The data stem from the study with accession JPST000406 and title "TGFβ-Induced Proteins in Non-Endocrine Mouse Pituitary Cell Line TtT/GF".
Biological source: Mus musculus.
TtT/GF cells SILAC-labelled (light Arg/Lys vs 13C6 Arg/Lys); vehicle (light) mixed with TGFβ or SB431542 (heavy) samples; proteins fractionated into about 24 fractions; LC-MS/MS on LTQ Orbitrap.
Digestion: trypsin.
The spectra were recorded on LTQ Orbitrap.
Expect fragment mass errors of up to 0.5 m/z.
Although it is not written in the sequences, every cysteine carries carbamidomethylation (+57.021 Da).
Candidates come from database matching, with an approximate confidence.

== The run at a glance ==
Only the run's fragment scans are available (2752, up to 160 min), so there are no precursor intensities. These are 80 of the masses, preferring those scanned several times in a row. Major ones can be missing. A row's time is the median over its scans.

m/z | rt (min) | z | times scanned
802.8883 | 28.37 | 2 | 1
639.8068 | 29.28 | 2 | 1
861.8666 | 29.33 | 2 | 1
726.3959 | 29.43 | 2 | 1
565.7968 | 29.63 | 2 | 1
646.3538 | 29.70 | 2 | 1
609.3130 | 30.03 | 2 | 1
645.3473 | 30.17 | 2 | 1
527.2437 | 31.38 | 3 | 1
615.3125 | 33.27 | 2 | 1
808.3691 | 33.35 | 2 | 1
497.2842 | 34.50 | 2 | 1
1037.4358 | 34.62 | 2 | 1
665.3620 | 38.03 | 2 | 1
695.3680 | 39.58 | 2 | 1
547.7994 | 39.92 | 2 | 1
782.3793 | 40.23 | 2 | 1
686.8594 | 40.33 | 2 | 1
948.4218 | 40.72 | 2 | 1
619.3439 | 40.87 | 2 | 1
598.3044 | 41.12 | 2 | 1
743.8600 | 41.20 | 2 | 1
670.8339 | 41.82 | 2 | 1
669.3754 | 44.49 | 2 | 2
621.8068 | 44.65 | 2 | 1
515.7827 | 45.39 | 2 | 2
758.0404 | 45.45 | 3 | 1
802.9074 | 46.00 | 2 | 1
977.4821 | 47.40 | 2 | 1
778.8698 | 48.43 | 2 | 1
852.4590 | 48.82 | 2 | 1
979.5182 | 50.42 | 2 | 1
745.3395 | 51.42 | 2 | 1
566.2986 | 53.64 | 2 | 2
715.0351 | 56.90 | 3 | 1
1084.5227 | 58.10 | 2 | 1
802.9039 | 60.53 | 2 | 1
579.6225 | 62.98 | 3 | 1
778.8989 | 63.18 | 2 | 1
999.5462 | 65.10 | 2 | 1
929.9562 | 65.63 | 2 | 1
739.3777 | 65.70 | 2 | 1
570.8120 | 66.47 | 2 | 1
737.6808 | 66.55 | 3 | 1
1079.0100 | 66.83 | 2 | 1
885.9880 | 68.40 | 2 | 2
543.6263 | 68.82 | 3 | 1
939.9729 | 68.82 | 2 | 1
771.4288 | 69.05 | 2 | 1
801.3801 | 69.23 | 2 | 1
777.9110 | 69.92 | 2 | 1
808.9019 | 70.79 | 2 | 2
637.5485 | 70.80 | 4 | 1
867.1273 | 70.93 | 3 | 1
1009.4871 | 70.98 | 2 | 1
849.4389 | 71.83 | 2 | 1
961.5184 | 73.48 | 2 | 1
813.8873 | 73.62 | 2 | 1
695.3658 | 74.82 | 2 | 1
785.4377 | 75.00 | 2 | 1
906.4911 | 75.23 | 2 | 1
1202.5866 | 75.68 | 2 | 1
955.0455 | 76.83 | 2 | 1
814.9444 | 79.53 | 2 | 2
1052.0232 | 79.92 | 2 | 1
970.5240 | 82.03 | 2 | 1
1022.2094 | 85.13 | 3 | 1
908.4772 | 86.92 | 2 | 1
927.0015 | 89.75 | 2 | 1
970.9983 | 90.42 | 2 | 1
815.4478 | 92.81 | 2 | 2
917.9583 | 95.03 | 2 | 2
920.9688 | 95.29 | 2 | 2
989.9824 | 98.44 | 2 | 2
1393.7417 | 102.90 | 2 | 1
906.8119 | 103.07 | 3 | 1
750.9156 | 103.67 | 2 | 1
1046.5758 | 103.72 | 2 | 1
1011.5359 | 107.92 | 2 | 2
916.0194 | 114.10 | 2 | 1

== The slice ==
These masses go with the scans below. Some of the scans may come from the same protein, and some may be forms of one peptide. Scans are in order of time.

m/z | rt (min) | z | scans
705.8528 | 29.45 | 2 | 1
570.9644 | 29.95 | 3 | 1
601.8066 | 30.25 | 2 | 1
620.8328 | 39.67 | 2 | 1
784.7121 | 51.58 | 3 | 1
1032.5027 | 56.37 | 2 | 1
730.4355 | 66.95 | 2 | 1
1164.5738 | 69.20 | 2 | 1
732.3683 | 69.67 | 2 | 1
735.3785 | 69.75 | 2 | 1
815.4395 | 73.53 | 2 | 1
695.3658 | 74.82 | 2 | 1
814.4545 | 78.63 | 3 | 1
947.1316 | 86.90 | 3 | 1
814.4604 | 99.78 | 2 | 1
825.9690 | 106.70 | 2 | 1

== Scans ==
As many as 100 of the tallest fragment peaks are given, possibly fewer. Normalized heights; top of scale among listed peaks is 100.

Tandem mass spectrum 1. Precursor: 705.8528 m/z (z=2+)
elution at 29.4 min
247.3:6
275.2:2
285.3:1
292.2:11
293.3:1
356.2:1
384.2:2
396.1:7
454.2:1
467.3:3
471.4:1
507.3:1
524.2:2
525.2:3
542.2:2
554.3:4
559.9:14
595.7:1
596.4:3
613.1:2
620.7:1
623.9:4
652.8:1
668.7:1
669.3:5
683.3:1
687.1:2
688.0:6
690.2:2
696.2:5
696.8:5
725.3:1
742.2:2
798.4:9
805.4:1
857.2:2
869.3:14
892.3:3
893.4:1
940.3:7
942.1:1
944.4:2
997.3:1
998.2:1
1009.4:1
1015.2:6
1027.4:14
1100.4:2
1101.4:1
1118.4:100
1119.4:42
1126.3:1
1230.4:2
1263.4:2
Sequences that fit:
1. VANVSAAEDSASQR(+6) | secure, 99%
Source protein: Probable ATP-dependent RNA helicase DDX56 (Ddx56, Q9D0R4)
Peak identities: 292.2 y2-NH3; 384.2 b4; 396.1 y3; 467.3 y4; 524.2 b6-H2O; 525.2 b6-NH3; 542.2 b6; 554.3 y5; 669.3 y6; 696.8 precursor-H2O 2+; 742.2 b8; 798.4 y7; 857.2 b9; 869.3 y8; 940.3 y9; 944.4 b10; 1015.2 b11; 1027.4 y10

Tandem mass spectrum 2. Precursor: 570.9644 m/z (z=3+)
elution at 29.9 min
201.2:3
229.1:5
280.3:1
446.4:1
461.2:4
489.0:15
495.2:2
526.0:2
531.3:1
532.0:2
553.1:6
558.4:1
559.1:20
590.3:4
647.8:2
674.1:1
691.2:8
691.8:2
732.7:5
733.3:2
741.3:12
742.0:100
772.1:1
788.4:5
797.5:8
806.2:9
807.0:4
Sequences that fit:
1. VETSDEEIK(+6)DLHQR(+6) | secure, 99%
Source protein: Epoxide hydrolase 1 (Ephx1, Q9D379)
Peak identities: 229.1 b2; 489.0 y12-H2O 3+; 526.0 y8 2+; 532.0 b5; 559.1 y4; 590.3 y9 2+; 647.8 y10 2+; 691.2 y11 2+; 732.7 y12-H2O 2+; 742.0 y12 2+; 797.5 y13-H2O 2+; 806.2 y13 2+

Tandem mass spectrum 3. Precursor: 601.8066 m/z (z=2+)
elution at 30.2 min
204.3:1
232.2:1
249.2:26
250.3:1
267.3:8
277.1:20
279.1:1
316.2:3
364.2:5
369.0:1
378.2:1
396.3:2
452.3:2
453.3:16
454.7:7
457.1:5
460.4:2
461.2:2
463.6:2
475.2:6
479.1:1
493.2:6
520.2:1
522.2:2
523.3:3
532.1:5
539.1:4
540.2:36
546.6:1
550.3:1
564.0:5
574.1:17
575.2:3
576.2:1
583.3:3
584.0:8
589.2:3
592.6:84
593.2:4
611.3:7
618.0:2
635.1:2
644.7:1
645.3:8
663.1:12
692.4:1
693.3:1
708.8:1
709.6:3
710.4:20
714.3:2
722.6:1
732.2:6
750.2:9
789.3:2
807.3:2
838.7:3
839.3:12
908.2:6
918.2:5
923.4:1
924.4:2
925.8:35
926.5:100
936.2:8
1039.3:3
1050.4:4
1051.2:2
Sequences that fit:
1. YLSEVASGENK(+6) | secure, 99%
Source protein: 14-3-3 protein beta/alpha (Ywhab, Q9CQV8)
Peak identities: 249.2 a2 or y2-H2O; 267.3 y2; 277.1 b2; 364.2 b3; 453.3 y4; 463.6 y9 2+; 475.2 b4-H2O; 493.2 b4; 523.3 y5-NH3; 540.2 y5; 574.1 b5-H2O; 575.2 b5-H2O iso1; 592.6 precursor-H2O 2+; 611.3 y6; 645.3 b6-H2O; 663.1 b6; 710.4 y7; 732.2 b7-H2O; 750.2 b7; 839.3 y8; 926.5 y9; 936.2 b9; 1050.4 b10; 1051.2 b10 iso1

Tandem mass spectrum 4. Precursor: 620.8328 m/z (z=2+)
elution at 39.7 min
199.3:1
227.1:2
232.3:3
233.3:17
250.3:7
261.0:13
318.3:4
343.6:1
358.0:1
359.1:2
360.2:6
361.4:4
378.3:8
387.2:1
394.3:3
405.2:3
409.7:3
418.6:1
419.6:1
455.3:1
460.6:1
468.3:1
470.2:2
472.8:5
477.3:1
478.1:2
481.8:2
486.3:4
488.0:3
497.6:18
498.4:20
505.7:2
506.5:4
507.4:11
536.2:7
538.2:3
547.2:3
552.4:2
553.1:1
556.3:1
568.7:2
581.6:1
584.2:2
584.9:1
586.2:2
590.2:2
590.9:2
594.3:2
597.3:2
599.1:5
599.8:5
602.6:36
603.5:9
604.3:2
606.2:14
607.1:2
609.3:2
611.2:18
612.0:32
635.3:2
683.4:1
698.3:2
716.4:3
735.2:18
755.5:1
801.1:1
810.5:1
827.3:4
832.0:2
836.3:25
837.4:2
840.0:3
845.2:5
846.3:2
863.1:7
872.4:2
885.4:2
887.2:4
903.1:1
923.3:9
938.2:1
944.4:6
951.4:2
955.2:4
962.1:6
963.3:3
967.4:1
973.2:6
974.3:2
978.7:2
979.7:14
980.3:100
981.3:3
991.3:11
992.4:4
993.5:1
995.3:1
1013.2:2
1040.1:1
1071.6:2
Sequences that fit:
1. FLGSTEVEQPK(+6) | secure, 99%
Source protein: PTB domain-containing engulfment adapter protein 1 (Gulp1, Q8K2A1)
Peak identities: 261.0 b2; 405.2 b4; 488.0 b5-H2O; 547.2 y10 2+; 606.2 y5; 607.1 y5 iso1; 612.0 precursor-H2O 2+; 635.3 b6; 735.2 y6; 836.3 y7; 837.4 y7 iso1; 845.2 b8-H2O; 846.3 b8-H2O iso1; 923.3 y8; 980.3 y9; 981.3 y9 iso1; 991.3 b9; 992.4 b9 iso1

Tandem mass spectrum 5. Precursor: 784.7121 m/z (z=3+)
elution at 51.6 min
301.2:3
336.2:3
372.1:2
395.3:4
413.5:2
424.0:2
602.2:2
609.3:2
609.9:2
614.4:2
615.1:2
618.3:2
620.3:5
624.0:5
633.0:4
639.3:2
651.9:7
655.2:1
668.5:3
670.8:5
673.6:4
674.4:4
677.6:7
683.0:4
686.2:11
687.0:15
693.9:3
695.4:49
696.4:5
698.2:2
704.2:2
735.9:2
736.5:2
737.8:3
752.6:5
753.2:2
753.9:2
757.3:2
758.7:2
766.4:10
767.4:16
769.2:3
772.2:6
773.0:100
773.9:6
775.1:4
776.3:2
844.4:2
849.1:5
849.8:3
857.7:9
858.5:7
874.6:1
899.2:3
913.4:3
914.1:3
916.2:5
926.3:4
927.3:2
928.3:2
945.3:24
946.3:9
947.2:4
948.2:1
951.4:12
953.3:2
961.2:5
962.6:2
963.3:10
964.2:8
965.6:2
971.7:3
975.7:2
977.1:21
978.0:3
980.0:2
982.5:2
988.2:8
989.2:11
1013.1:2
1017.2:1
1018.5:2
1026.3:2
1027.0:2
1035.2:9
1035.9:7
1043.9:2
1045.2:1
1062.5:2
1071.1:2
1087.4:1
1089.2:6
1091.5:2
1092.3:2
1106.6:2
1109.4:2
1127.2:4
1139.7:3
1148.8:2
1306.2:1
Sequences that fit:
1. ENGVTHPIDYHTTDYVDEIK(+6) | secure, 99%
Source protein: Synaptic vesicle membrane protein VAT-1 homolog (Vat1, Q62465)
Peak identities: 686.2 y11-H2O 2+; 695.4 y11 2+; 752.6 y12 2+; 772.2 y6; 857.7 y14 2+; 926.3 y15 2+; 945.3 b9-H2O; 946.3 b9-H2O iso1; 963.3 b9; 977.1 y16 2+; 988.2 y8; 1035.2 b18-NH3 2+ or b18-H2O 2+

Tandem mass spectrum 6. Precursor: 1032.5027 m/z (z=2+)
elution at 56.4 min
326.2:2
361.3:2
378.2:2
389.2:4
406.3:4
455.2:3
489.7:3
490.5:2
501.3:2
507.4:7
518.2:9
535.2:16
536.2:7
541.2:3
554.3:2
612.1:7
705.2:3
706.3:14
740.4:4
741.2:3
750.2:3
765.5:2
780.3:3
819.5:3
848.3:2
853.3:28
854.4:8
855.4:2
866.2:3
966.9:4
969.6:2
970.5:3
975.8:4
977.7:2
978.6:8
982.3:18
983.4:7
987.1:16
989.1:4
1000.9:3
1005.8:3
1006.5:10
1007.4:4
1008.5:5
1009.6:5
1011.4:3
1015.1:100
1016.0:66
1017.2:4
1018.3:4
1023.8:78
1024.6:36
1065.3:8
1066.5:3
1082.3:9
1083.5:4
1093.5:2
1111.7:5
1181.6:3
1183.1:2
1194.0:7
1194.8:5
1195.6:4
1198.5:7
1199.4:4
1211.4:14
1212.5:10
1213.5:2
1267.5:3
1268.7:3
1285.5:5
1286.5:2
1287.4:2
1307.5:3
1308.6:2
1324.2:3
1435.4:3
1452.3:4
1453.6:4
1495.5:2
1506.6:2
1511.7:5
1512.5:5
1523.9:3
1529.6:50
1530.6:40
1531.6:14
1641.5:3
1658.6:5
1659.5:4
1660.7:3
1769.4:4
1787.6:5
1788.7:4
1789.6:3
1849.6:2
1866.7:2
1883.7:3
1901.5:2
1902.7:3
Sequences that fit:
1. NR(+6)EEPFSSEEIQACLSR(+6) | secure, 99%
Source protein: DNA replication licensing factor MCM3 (Mcm3, P25206)
Peak identities: 378.2 a3; 518.2 b4-NH3; 535.2 b4; 536.2 b4 iso1; 541.2 y4; 612.1 y5; 740.4 y6; 848.3 b7-H2O; 853.3 y7; 854.4 y7 iso1; 866.2 b7; 982.3 y8; 983.4 y8 iso1; 1023.8 precursor-H2O 2+; 1065.3 b9-NH3; 1082.3 b9; 1083.5 b9 iso1; 1093.5 y9-H2O; 1198.5 y10; 1199.4 y10 iso1; 1211.4 b10; 1212.5 b10 iso1; 1267.5 y11-H2O; 1268.7 y11-H2O iso1; 1285.5 y11; 1286.5 y11 iso1; 1435.4 b12-NH3; 1506.6 b13-NH3; 1511.7 y13-H2O; 1512.5 y13-NH3; 1529.6 y13; 1530.6 y13 iso1; 1641.5 y14-NH3; 1658.6 y14; 1659.5 y14 iso1; 1787.6 y15; 1788.7 y15 iso1; 1866.7 b16-NH3; 1883.7 b16

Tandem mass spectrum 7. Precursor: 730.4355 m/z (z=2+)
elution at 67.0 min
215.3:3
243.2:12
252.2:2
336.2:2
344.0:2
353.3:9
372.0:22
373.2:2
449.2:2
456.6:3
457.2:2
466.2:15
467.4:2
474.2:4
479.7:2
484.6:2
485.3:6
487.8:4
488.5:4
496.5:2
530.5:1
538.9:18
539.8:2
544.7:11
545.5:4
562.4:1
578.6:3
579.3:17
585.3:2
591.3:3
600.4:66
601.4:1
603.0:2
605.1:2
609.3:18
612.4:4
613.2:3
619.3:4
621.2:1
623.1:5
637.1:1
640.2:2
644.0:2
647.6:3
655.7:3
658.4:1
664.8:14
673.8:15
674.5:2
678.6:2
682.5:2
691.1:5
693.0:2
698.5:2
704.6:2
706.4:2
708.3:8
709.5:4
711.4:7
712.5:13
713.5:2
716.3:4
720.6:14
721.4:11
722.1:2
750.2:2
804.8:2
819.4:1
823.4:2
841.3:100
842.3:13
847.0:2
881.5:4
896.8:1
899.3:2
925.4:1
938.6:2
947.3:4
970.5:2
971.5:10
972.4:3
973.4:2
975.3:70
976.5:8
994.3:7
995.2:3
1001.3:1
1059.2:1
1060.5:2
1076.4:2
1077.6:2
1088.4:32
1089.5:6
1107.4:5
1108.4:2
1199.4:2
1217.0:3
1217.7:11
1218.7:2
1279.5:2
Sequences that fit:
1. IEEIK(+6)DFLLTAR(+6) | secure, 99%
Source protein: Large ribosomal subunit protein eL38 (Rpl38, Q9JJI8)
Peak identities: 243.2 b2; 353.3 y3; 372.0 b3; 373.2 b3 iso1; 449.2 y4-NH3; 457.2 a4; 466.2 y4; 467.4 y4 iso1; 485.3 b4; 544.7 y9 2+; 579.3 y5; 591.3 a5; 600.4 y10-H2O 2+; 609.3 y10 2+; 619.3 b5; 664.8 y11-H2O 2+; 673.8 y11 2+; 708.3 y6-H2O; 716.3 b6-H2O; 721.4 precursor-H2O 2+; 841.3 y7; 842.3 y7 iso1; 881.5 b7; 975.3 y8; 994.3 b8; 995.2 b8 iso1; 1088.4 y9; 1107.4 b9; 1108.4 b9 iso1; 1217.7 y10; 1218.7 y10 iso1; 1279.5 b11

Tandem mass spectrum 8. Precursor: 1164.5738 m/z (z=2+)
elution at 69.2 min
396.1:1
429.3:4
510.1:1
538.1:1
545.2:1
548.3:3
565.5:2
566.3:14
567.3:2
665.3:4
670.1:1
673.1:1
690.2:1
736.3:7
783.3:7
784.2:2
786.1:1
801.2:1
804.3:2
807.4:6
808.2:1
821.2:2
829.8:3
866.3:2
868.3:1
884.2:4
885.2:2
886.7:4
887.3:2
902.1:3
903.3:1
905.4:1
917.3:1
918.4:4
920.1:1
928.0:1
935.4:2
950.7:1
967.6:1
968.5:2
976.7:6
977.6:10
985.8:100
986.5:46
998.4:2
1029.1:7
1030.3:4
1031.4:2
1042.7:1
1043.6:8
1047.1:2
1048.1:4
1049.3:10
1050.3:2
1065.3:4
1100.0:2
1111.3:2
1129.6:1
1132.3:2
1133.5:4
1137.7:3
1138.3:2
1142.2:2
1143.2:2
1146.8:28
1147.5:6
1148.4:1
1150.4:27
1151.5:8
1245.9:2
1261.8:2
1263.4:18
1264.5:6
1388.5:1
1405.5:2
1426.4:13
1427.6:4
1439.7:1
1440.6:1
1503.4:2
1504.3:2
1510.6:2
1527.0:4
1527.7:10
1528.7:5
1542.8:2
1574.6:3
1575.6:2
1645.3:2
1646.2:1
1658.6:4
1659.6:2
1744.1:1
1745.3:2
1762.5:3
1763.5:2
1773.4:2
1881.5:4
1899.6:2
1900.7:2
Sequences that fit:
1. ELDPTNMTYITNQAAVHFEK(+6) | secure, 99%
Source protein: Stress-induced-phosphoprotein 1 (Stip1, Q60864)
Peak identities: 429.3 y3; 548.3 y4-H2O; 566.3 y4; 567.3 y4 iso1; 665.3 y5; 736.3 y6; 783.3 b7-H2O; 807.4 y7; 808.2 y7 iso1; 829.8 y14 2+; 884.2 b8-H2O; 902.1 b8; 903.3 b8 iso1; 918.4 y8-NH3; 935.4 y8; 985.8 y17 2+; 1043.6 y18 2+; 1049.3 y9; 1050.3 y9 iso1; 1065.3 b9; 1100.0 y19 2+; 1133.5 y10-NH3; 1150.4 y10; 1151.5 y10 iso1; 1263.4 y11; 1264.5 y11 iso1; 1426.4 y12; 1427.6 y12 iso1; 1510.6 y13-NH3; 1527.7 y13; 1528.7 y13 iso1; 1574.6 b14-H2O; 1658.6 y14; 1659.6 y14 iso1; 1899.6 b17; 1900.7 b17 iso1

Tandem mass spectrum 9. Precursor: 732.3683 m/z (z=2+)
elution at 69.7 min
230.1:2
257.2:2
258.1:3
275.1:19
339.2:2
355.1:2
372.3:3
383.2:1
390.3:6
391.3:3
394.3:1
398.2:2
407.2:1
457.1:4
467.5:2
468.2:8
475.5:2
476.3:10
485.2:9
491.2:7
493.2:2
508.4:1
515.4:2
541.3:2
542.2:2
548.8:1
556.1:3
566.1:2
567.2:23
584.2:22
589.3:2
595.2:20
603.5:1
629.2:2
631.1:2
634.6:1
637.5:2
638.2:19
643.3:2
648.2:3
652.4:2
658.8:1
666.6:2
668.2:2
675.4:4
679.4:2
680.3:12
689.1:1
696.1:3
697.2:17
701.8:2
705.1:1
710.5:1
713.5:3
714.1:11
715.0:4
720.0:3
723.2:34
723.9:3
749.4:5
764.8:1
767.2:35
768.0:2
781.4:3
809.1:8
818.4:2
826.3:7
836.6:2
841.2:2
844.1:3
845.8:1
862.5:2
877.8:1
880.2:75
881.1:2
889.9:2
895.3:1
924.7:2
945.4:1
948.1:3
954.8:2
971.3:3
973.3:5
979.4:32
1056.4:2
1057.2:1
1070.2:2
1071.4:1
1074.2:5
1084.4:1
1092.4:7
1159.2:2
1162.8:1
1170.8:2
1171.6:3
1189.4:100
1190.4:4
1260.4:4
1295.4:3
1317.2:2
Sequences that fit:
1. CNPLVLEFTDAGK | secure, 99%
Source protein: MLV-related proviral Env polyprotein (P10404)
Peak identities: 275.1 y3; 355.1 b3-NH3; 457.1 a4; 468.2 b4-NH3; 485.2 b4; 491.2 y5; 556.1 a5; 566.1 b5-H2O; 567.2 b5-NH3; 584.2 b5; 595.2 y11 2+; 638.2 y6; 680.3 b6-NH3; 697.2 b6; 723.2 precursor-H2O 2+; 767.2 y7; 768.0 y7 iso1; 809.1 b7-NH3; 826.3 b7; 880.2 y8; 881.1 y8 iso1; 973.3 b8; 979.4 y9; 1092.4 y10; 1189.4 y11 or b10; 1260.4 b11

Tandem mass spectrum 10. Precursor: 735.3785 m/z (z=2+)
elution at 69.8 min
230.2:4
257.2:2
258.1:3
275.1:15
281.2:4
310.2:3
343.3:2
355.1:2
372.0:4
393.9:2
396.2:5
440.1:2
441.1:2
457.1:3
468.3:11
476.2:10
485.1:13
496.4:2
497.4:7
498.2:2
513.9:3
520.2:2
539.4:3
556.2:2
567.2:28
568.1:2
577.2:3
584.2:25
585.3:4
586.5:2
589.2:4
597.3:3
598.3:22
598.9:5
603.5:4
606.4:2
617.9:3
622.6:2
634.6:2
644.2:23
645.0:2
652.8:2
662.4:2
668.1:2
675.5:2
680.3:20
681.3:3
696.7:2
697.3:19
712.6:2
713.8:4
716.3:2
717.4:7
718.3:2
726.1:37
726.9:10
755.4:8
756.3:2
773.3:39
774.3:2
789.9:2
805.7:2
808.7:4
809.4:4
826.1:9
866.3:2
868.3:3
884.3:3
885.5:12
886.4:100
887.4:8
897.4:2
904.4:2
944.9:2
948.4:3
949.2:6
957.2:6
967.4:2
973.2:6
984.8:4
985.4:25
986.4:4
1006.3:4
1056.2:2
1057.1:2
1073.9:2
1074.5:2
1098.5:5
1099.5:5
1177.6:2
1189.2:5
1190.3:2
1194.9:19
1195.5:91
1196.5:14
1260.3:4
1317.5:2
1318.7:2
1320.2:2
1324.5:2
Relative to scan 9, this peptide measures about 6.02 Da heavier. Shared peaks include scan 9's b4, b5, b6 and b7. Moved by the same mass: that scan's y3 to 281.2, y5 to 497.4, y6 to 644.2, y7 to 773.3, y8 to 886.4.
Sequences that fit:
1. CNPLVLEFTDAGK(+6) | secure, 99%
Source protein: MLV-related proviral Env polyprotein (P10404)
Peak identities: 258.1 b2-NH3; 275.1 b2; 281.2 y3; 372.0 b3; 396.2 y4; 457.1 a4; 468.3 b4-NH3; 485.1 b4; 497.4 y5; 498.2 y5 iso1; 556.2 a5; 567.2 b5-NH3; 568.1 b5-NH3 iso1; 584.2 b5; 585.3 b5 iso1; 598.3 y11 2+; 644.2 y6; 645.0 y6 iso1; 680.3 b6-NH3; 681.3 b6-NH3 iso1; 697.3 b6; 726.1 precursor-H2O 2+; 755.4 y7-H2O; 773.3 y7; 774.3 y7 iso1; 809.4 b7-NH3; 826.1 b7; 868.3 y8-H2O; 886.4 y8; 887.4 y8 iso1; 967.4 y9-H2O; 985.4 y9; 986.4 y9 iso1; 1074.5 b9; 1098.5 y10; 1177.6 y11-H2O; 1195.5 y11; 1196.5 y11 iso1; 1317.5 b12; 1318.7 b12 iso1

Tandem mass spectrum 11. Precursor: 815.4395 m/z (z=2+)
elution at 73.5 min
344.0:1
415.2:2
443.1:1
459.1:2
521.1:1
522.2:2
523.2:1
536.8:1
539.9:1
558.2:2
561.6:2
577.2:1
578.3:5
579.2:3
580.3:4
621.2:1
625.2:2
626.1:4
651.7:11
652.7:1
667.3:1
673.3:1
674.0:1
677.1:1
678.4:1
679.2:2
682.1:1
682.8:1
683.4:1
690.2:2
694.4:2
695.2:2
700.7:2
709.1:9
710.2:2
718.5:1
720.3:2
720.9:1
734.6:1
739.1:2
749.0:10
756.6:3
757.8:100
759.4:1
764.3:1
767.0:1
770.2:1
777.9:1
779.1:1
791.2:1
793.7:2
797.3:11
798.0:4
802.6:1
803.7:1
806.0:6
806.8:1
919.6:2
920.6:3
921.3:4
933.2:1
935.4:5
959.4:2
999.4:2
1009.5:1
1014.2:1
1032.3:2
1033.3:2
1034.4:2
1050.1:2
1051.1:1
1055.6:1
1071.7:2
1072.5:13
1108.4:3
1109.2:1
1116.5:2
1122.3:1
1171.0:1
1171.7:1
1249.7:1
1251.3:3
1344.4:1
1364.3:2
Sequences that fit:
1. DPDMVHNTVLELIK(+6) | secure, 99%
Source protein: 2,4-dienoyl-CoA reductase [(3E)-enoyl-CoA-producing], mitochondrial (Decr1, Q9CQ62)
Peak identities: 626.1 b11 2+; 651.7 y11 2+; 709.1 y12 2+; 720.3 y6; 749.0 y13-H2O 2+; 757.8 y13 2+; 935.4 y8; 1072.5 y9; 1251.3 b11

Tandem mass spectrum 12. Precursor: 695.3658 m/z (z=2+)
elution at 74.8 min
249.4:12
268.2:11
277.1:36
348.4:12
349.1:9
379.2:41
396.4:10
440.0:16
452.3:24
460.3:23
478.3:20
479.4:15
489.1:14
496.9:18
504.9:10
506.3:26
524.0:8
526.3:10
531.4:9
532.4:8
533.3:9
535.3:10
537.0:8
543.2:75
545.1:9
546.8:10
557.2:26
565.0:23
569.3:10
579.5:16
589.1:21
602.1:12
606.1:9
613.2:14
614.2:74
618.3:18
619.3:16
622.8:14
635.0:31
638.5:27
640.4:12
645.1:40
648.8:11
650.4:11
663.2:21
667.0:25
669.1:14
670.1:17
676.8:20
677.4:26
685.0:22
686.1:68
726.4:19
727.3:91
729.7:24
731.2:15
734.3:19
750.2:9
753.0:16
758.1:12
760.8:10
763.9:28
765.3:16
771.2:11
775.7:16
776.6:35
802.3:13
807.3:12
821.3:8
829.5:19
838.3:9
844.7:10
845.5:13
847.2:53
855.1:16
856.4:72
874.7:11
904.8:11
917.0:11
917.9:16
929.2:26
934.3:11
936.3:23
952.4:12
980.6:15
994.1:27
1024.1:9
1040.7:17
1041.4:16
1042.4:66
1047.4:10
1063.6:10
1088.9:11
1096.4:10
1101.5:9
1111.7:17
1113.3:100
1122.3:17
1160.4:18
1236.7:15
Sequences that fit:
1. LYAWELAFQDK(+6) | secure, 99%
Source protein: Multidrug resistance-associated protein 1 (Abcc1, O35379)
Peak identities: 268.2 y2; 277.1 b2; 543.2 y4; 614.2 y5; 645.1 b5-H2O; 663.2 b5; 686.1 precursor-H2O 2+; 727.3 y6; 856.4 y7; 1042.4 y8; 1096.4 y9-NH3; 1113.3 y9

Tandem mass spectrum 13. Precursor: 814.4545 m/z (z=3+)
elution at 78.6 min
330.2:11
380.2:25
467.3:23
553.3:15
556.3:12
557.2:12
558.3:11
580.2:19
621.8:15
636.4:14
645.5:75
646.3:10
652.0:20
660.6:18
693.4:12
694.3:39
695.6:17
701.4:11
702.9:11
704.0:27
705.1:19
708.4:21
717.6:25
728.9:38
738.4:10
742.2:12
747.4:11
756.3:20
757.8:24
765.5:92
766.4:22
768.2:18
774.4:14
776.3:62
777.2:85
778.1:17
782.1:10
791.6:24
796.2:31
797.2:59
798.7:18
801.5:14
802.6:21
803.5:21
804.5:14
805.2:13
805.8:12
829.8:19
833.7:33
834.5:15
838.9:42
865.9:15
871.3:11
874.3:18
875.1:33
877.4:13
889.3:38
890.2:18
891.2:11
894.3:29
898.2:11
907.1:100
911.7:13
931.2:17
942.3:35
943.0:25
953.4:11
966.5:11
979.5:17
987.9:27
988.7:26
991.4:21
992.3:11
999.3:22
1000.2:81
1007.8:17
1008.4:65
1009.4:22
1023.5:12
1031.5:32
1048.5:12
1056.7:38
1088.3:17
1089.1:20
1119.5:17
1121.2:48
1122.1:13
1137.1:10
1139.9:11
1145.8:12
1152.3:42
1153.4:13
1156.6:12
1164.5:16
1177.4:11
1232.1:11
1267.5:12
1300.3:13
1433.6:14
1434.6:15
Sequences that fit:
1. ISELDAFLK(+6)EPALNEANLSNLK(+6) | secure, 99%
Source protein: Proteasome activator complex subunit 1 (Psme1, P97371)
Peak identities: 380.2 y3; 467.3 y4; 580.2 y5; 645.5 y12 2+; 694.3 y6; 765.5 y7; 766.4 y7 iso1; 774.4 b14 2+; 776.3 b7; 777.2 y14 2+; 833.7 y15 2+; 838.9 b15 2+; 871.3 b8-H2O; 874.3 b16 2+; 889.3 b8; 890.2 b8 iso1; 894.3 y8; 907.1 y16 2+; 942.3 y17 2+; 987.9 b18 2+; 1000.2 y18 2+; 1008.4 y9; 1009.4 y9 iso1; 1023.5 b9; 1031.5 b19 2+; 1056.7 y19 2+; 1121.2 y20 2+; 1152.3 b10; 1153.4 b10 iso1; 1164.5 y21 2+; 1433.6 b13; 1434.6 b13 iso1

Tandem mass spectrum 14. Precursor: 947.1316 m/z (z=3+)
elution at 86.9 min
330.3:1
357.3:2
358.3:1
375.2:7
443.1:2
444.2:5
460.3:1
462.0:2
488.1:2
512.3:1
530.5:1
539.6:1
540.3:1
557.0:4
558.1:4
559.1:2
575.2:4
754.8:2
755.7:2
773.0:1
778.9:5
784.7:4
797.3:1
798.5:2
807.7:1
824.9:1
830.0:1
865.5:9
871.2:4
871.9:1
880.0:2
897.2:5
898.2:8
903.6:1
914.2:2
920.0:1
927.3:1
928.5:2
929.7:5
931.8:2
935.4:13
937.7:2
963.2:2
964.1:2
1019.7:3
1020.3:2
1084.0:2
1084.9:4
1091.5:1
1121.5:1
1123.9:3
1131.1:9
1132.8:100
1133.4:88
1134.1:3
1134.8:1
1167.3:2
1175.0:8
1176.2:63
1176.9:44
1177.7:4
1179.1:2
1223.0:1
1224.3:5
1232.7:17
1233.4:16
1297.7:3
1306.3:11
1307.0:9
Sequences that fit:
1. LNFLSPELPAVAEFSTNETMGHSADR(+6) | probable, 90%
Source protein: Trifunctional enzyme subunit beta, mitochondrial (Hadhb, Q99JY0)
Peak identities: 375.2 b3; 488.1 b4; 557.0 b5-H2O; 558.1 b5-NH3; 559.1 b5-NH3 iso1; 575.2 b5; 784.7 y22 3+; 865.5 y24-H2O 3+; 897.2 b8-NH3; 963.2 y18 2+; 1019.7 y19 2+; 1123.9 y21-H2O 2+; 1132.8 y21 2+; 1167.3 y22-H2O 2+; 1176.2 y22 2+; 1232.7 y23 2+; 1297.7 y24-H2O 2+; 1306.3 y24 2+

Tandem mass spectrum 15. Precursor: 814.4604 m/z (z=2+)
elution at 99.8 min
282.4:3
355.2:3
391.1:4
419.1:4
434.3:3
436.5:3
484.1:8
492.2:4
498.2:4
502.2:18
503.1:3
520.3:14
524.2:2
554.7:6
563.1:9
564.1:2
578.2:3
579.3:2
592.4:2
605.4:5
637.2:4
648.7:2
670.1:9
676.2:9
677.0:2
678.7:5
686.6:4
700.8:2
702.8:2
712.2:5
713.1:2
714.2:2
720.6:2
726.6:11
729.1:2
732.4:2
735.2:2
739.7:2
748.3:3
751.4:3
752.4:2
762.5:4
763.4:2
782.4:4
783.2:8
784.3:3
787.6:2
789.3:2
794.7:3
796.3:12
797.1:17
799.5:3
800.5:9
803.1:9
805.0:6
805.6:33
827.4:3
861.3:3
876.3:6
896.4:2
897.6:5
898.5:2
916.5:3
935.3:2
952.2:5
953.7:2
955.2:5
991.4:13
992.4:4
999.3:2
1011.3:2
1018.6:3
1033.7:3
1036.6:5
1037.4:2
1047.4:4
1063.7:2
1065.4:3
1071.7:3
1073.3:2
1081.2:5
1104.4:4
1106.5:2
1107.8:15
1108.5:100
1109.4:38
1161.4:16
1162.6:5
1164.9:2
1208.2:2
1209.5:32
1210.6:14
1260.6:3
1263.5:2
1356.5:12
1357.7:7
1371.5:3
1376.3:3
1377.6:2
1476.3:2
Sequences that fit:
1. TGLFTPDLAFEAIVK(+6) | secure, 99%
Source protein: Dynamin-2 (Dnm2, P39054)
Peak identities: 391.1 a4; 492.2 a5; 502.2 b5-H2O; 503.1 b5-H2O iso1; 520.3 b5; 712.2 y6; 713.1 y6 iso1; 714.2 b7-H2O; 783.2 y7; 784.3 y7 iso1; 805.6 precursor-H2O 2+; 827.4 b8-H2O; 916.5 b9; 1011.3 y9; 1108.5 y10; 1109.4 y10 iso1; 1209.5 y11; 1210.6 y11 iso1; 1263.5 b12; 1356.5 y12; 1357.7 y12 iso1

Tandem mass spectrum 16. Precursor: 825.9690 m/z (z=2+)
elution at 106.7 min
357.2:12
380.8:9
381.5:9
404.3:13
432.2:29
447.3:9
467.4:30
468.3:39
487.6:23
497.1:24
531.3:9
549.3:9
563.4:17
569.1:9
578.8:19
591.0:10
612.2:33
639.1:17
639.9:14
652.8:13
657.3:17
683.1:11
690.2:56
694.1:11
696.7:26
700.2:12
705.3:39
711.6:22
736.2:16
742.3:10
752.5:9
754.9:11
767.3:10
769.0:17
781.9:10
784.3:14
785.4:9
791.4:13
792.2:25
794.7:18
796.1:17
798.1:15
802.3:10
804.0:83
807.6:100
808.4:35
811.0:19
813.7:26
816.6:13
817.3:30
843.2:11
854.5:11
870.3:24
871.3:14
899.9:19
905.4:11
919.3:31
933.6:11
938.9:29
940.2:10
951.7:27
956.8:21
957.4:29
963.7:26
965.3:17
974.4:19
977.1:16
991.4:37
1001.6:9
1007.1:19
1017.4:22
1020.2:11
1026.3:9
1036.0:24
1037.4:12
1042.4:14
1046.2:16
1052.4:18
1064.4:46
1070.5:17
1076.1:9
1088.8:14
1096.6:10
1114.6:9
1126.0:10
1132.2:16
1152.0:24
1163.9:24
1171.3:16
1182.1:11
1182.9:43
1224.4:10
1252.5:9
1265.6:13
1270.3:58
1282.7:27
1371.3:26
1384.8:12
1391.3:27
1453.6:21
Sequences that fit:
1. CVDLVIQELISTVR(+6) | secure, 99%
Source protein: Dynamin-2 (Dnm2, P39054)
Peak identities: 468.3 y4; 569.1 b5-H2O; 700.2 b6; 817.3 precursor-H2O 2+; 940.2 b8-NH3; 957.4 b8; 1052.4 b9-H2O; 1064.4 y9; 1070.5 b9; 1252.5 b11-H2O; 1270.3 b11; 1453.6 b13-NH3

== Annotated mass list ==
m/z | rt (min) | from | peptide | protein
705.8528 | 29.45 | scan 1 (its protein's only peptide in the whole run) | VANVSAAEDSASQR(+6) | Ddx56 (rests on one peptide)
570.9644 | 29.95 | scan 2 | VETSDEEIK(+6)DLHQR(+6) | Ephx1
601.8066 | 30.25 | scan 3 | YLSEVASGENK(+6) | Ywhab
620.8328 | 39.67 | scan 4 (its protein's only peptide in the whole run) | FLGSTEVEQPK(+6) | Gulp1 (rests on one peptide)
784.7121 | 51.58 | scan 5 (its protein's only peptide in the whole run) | ENGVTHPIDYHTTDYVDEIK(+6) | Vat1 (rests on one peptide)
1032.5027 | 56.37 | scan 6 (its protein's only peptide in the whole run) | NR(+6)EEPFSSEEIQACLSR(+6) | Mcm3 (rests on one peptide)
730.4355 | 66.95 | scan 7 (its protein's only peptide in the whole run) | IEEIK(+6)DFLLTAR(+6) | Rpl38 (rests on one peptide)
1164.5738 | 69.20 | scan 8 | ELDPTNMTYITNQAAVHFEK(+6) | Stip1
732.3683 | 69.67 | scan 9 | CNPLVLEFTDAGK | MLV-related proviral Env polyprotein (P10404)
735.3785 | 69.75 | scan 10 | CNPLVLEFTDAGK(+6) | MLV-related proviral Env polyprotein (P10404)
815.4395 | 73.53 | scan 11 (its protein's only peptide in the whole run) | DPDMVHNTVLELIK(+6) | Decr1 (rests on one peptide)
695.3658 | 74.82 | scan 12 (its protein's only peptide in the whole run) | LYAWELAFQDK(+6) | Abcc1 (rests on one peptide)
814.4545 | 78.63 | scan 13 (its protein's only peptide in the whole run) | ISELDAFLK(+6)EPALNEANLSNLK(+6) | Psme1 (rests on one peptide)
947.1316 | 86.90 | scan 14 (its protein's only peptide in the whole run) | LNFLSPELPAVAEFSTNETMGHSADR(+6) | Hadhb (rests on one peptide)
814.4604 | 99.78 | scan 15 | TGLFTPDLAFEAIVK(+6) | Dnm2
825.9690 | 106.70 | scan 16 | CVDLVIQELISTVR(+6) | Dnm2

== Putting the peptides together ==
- Scans 15 and 16: 2 peptides of Dynamin-2 (Dnm2, P39054). These scans cover residues 400-414 and 427-440 of its 870 residues.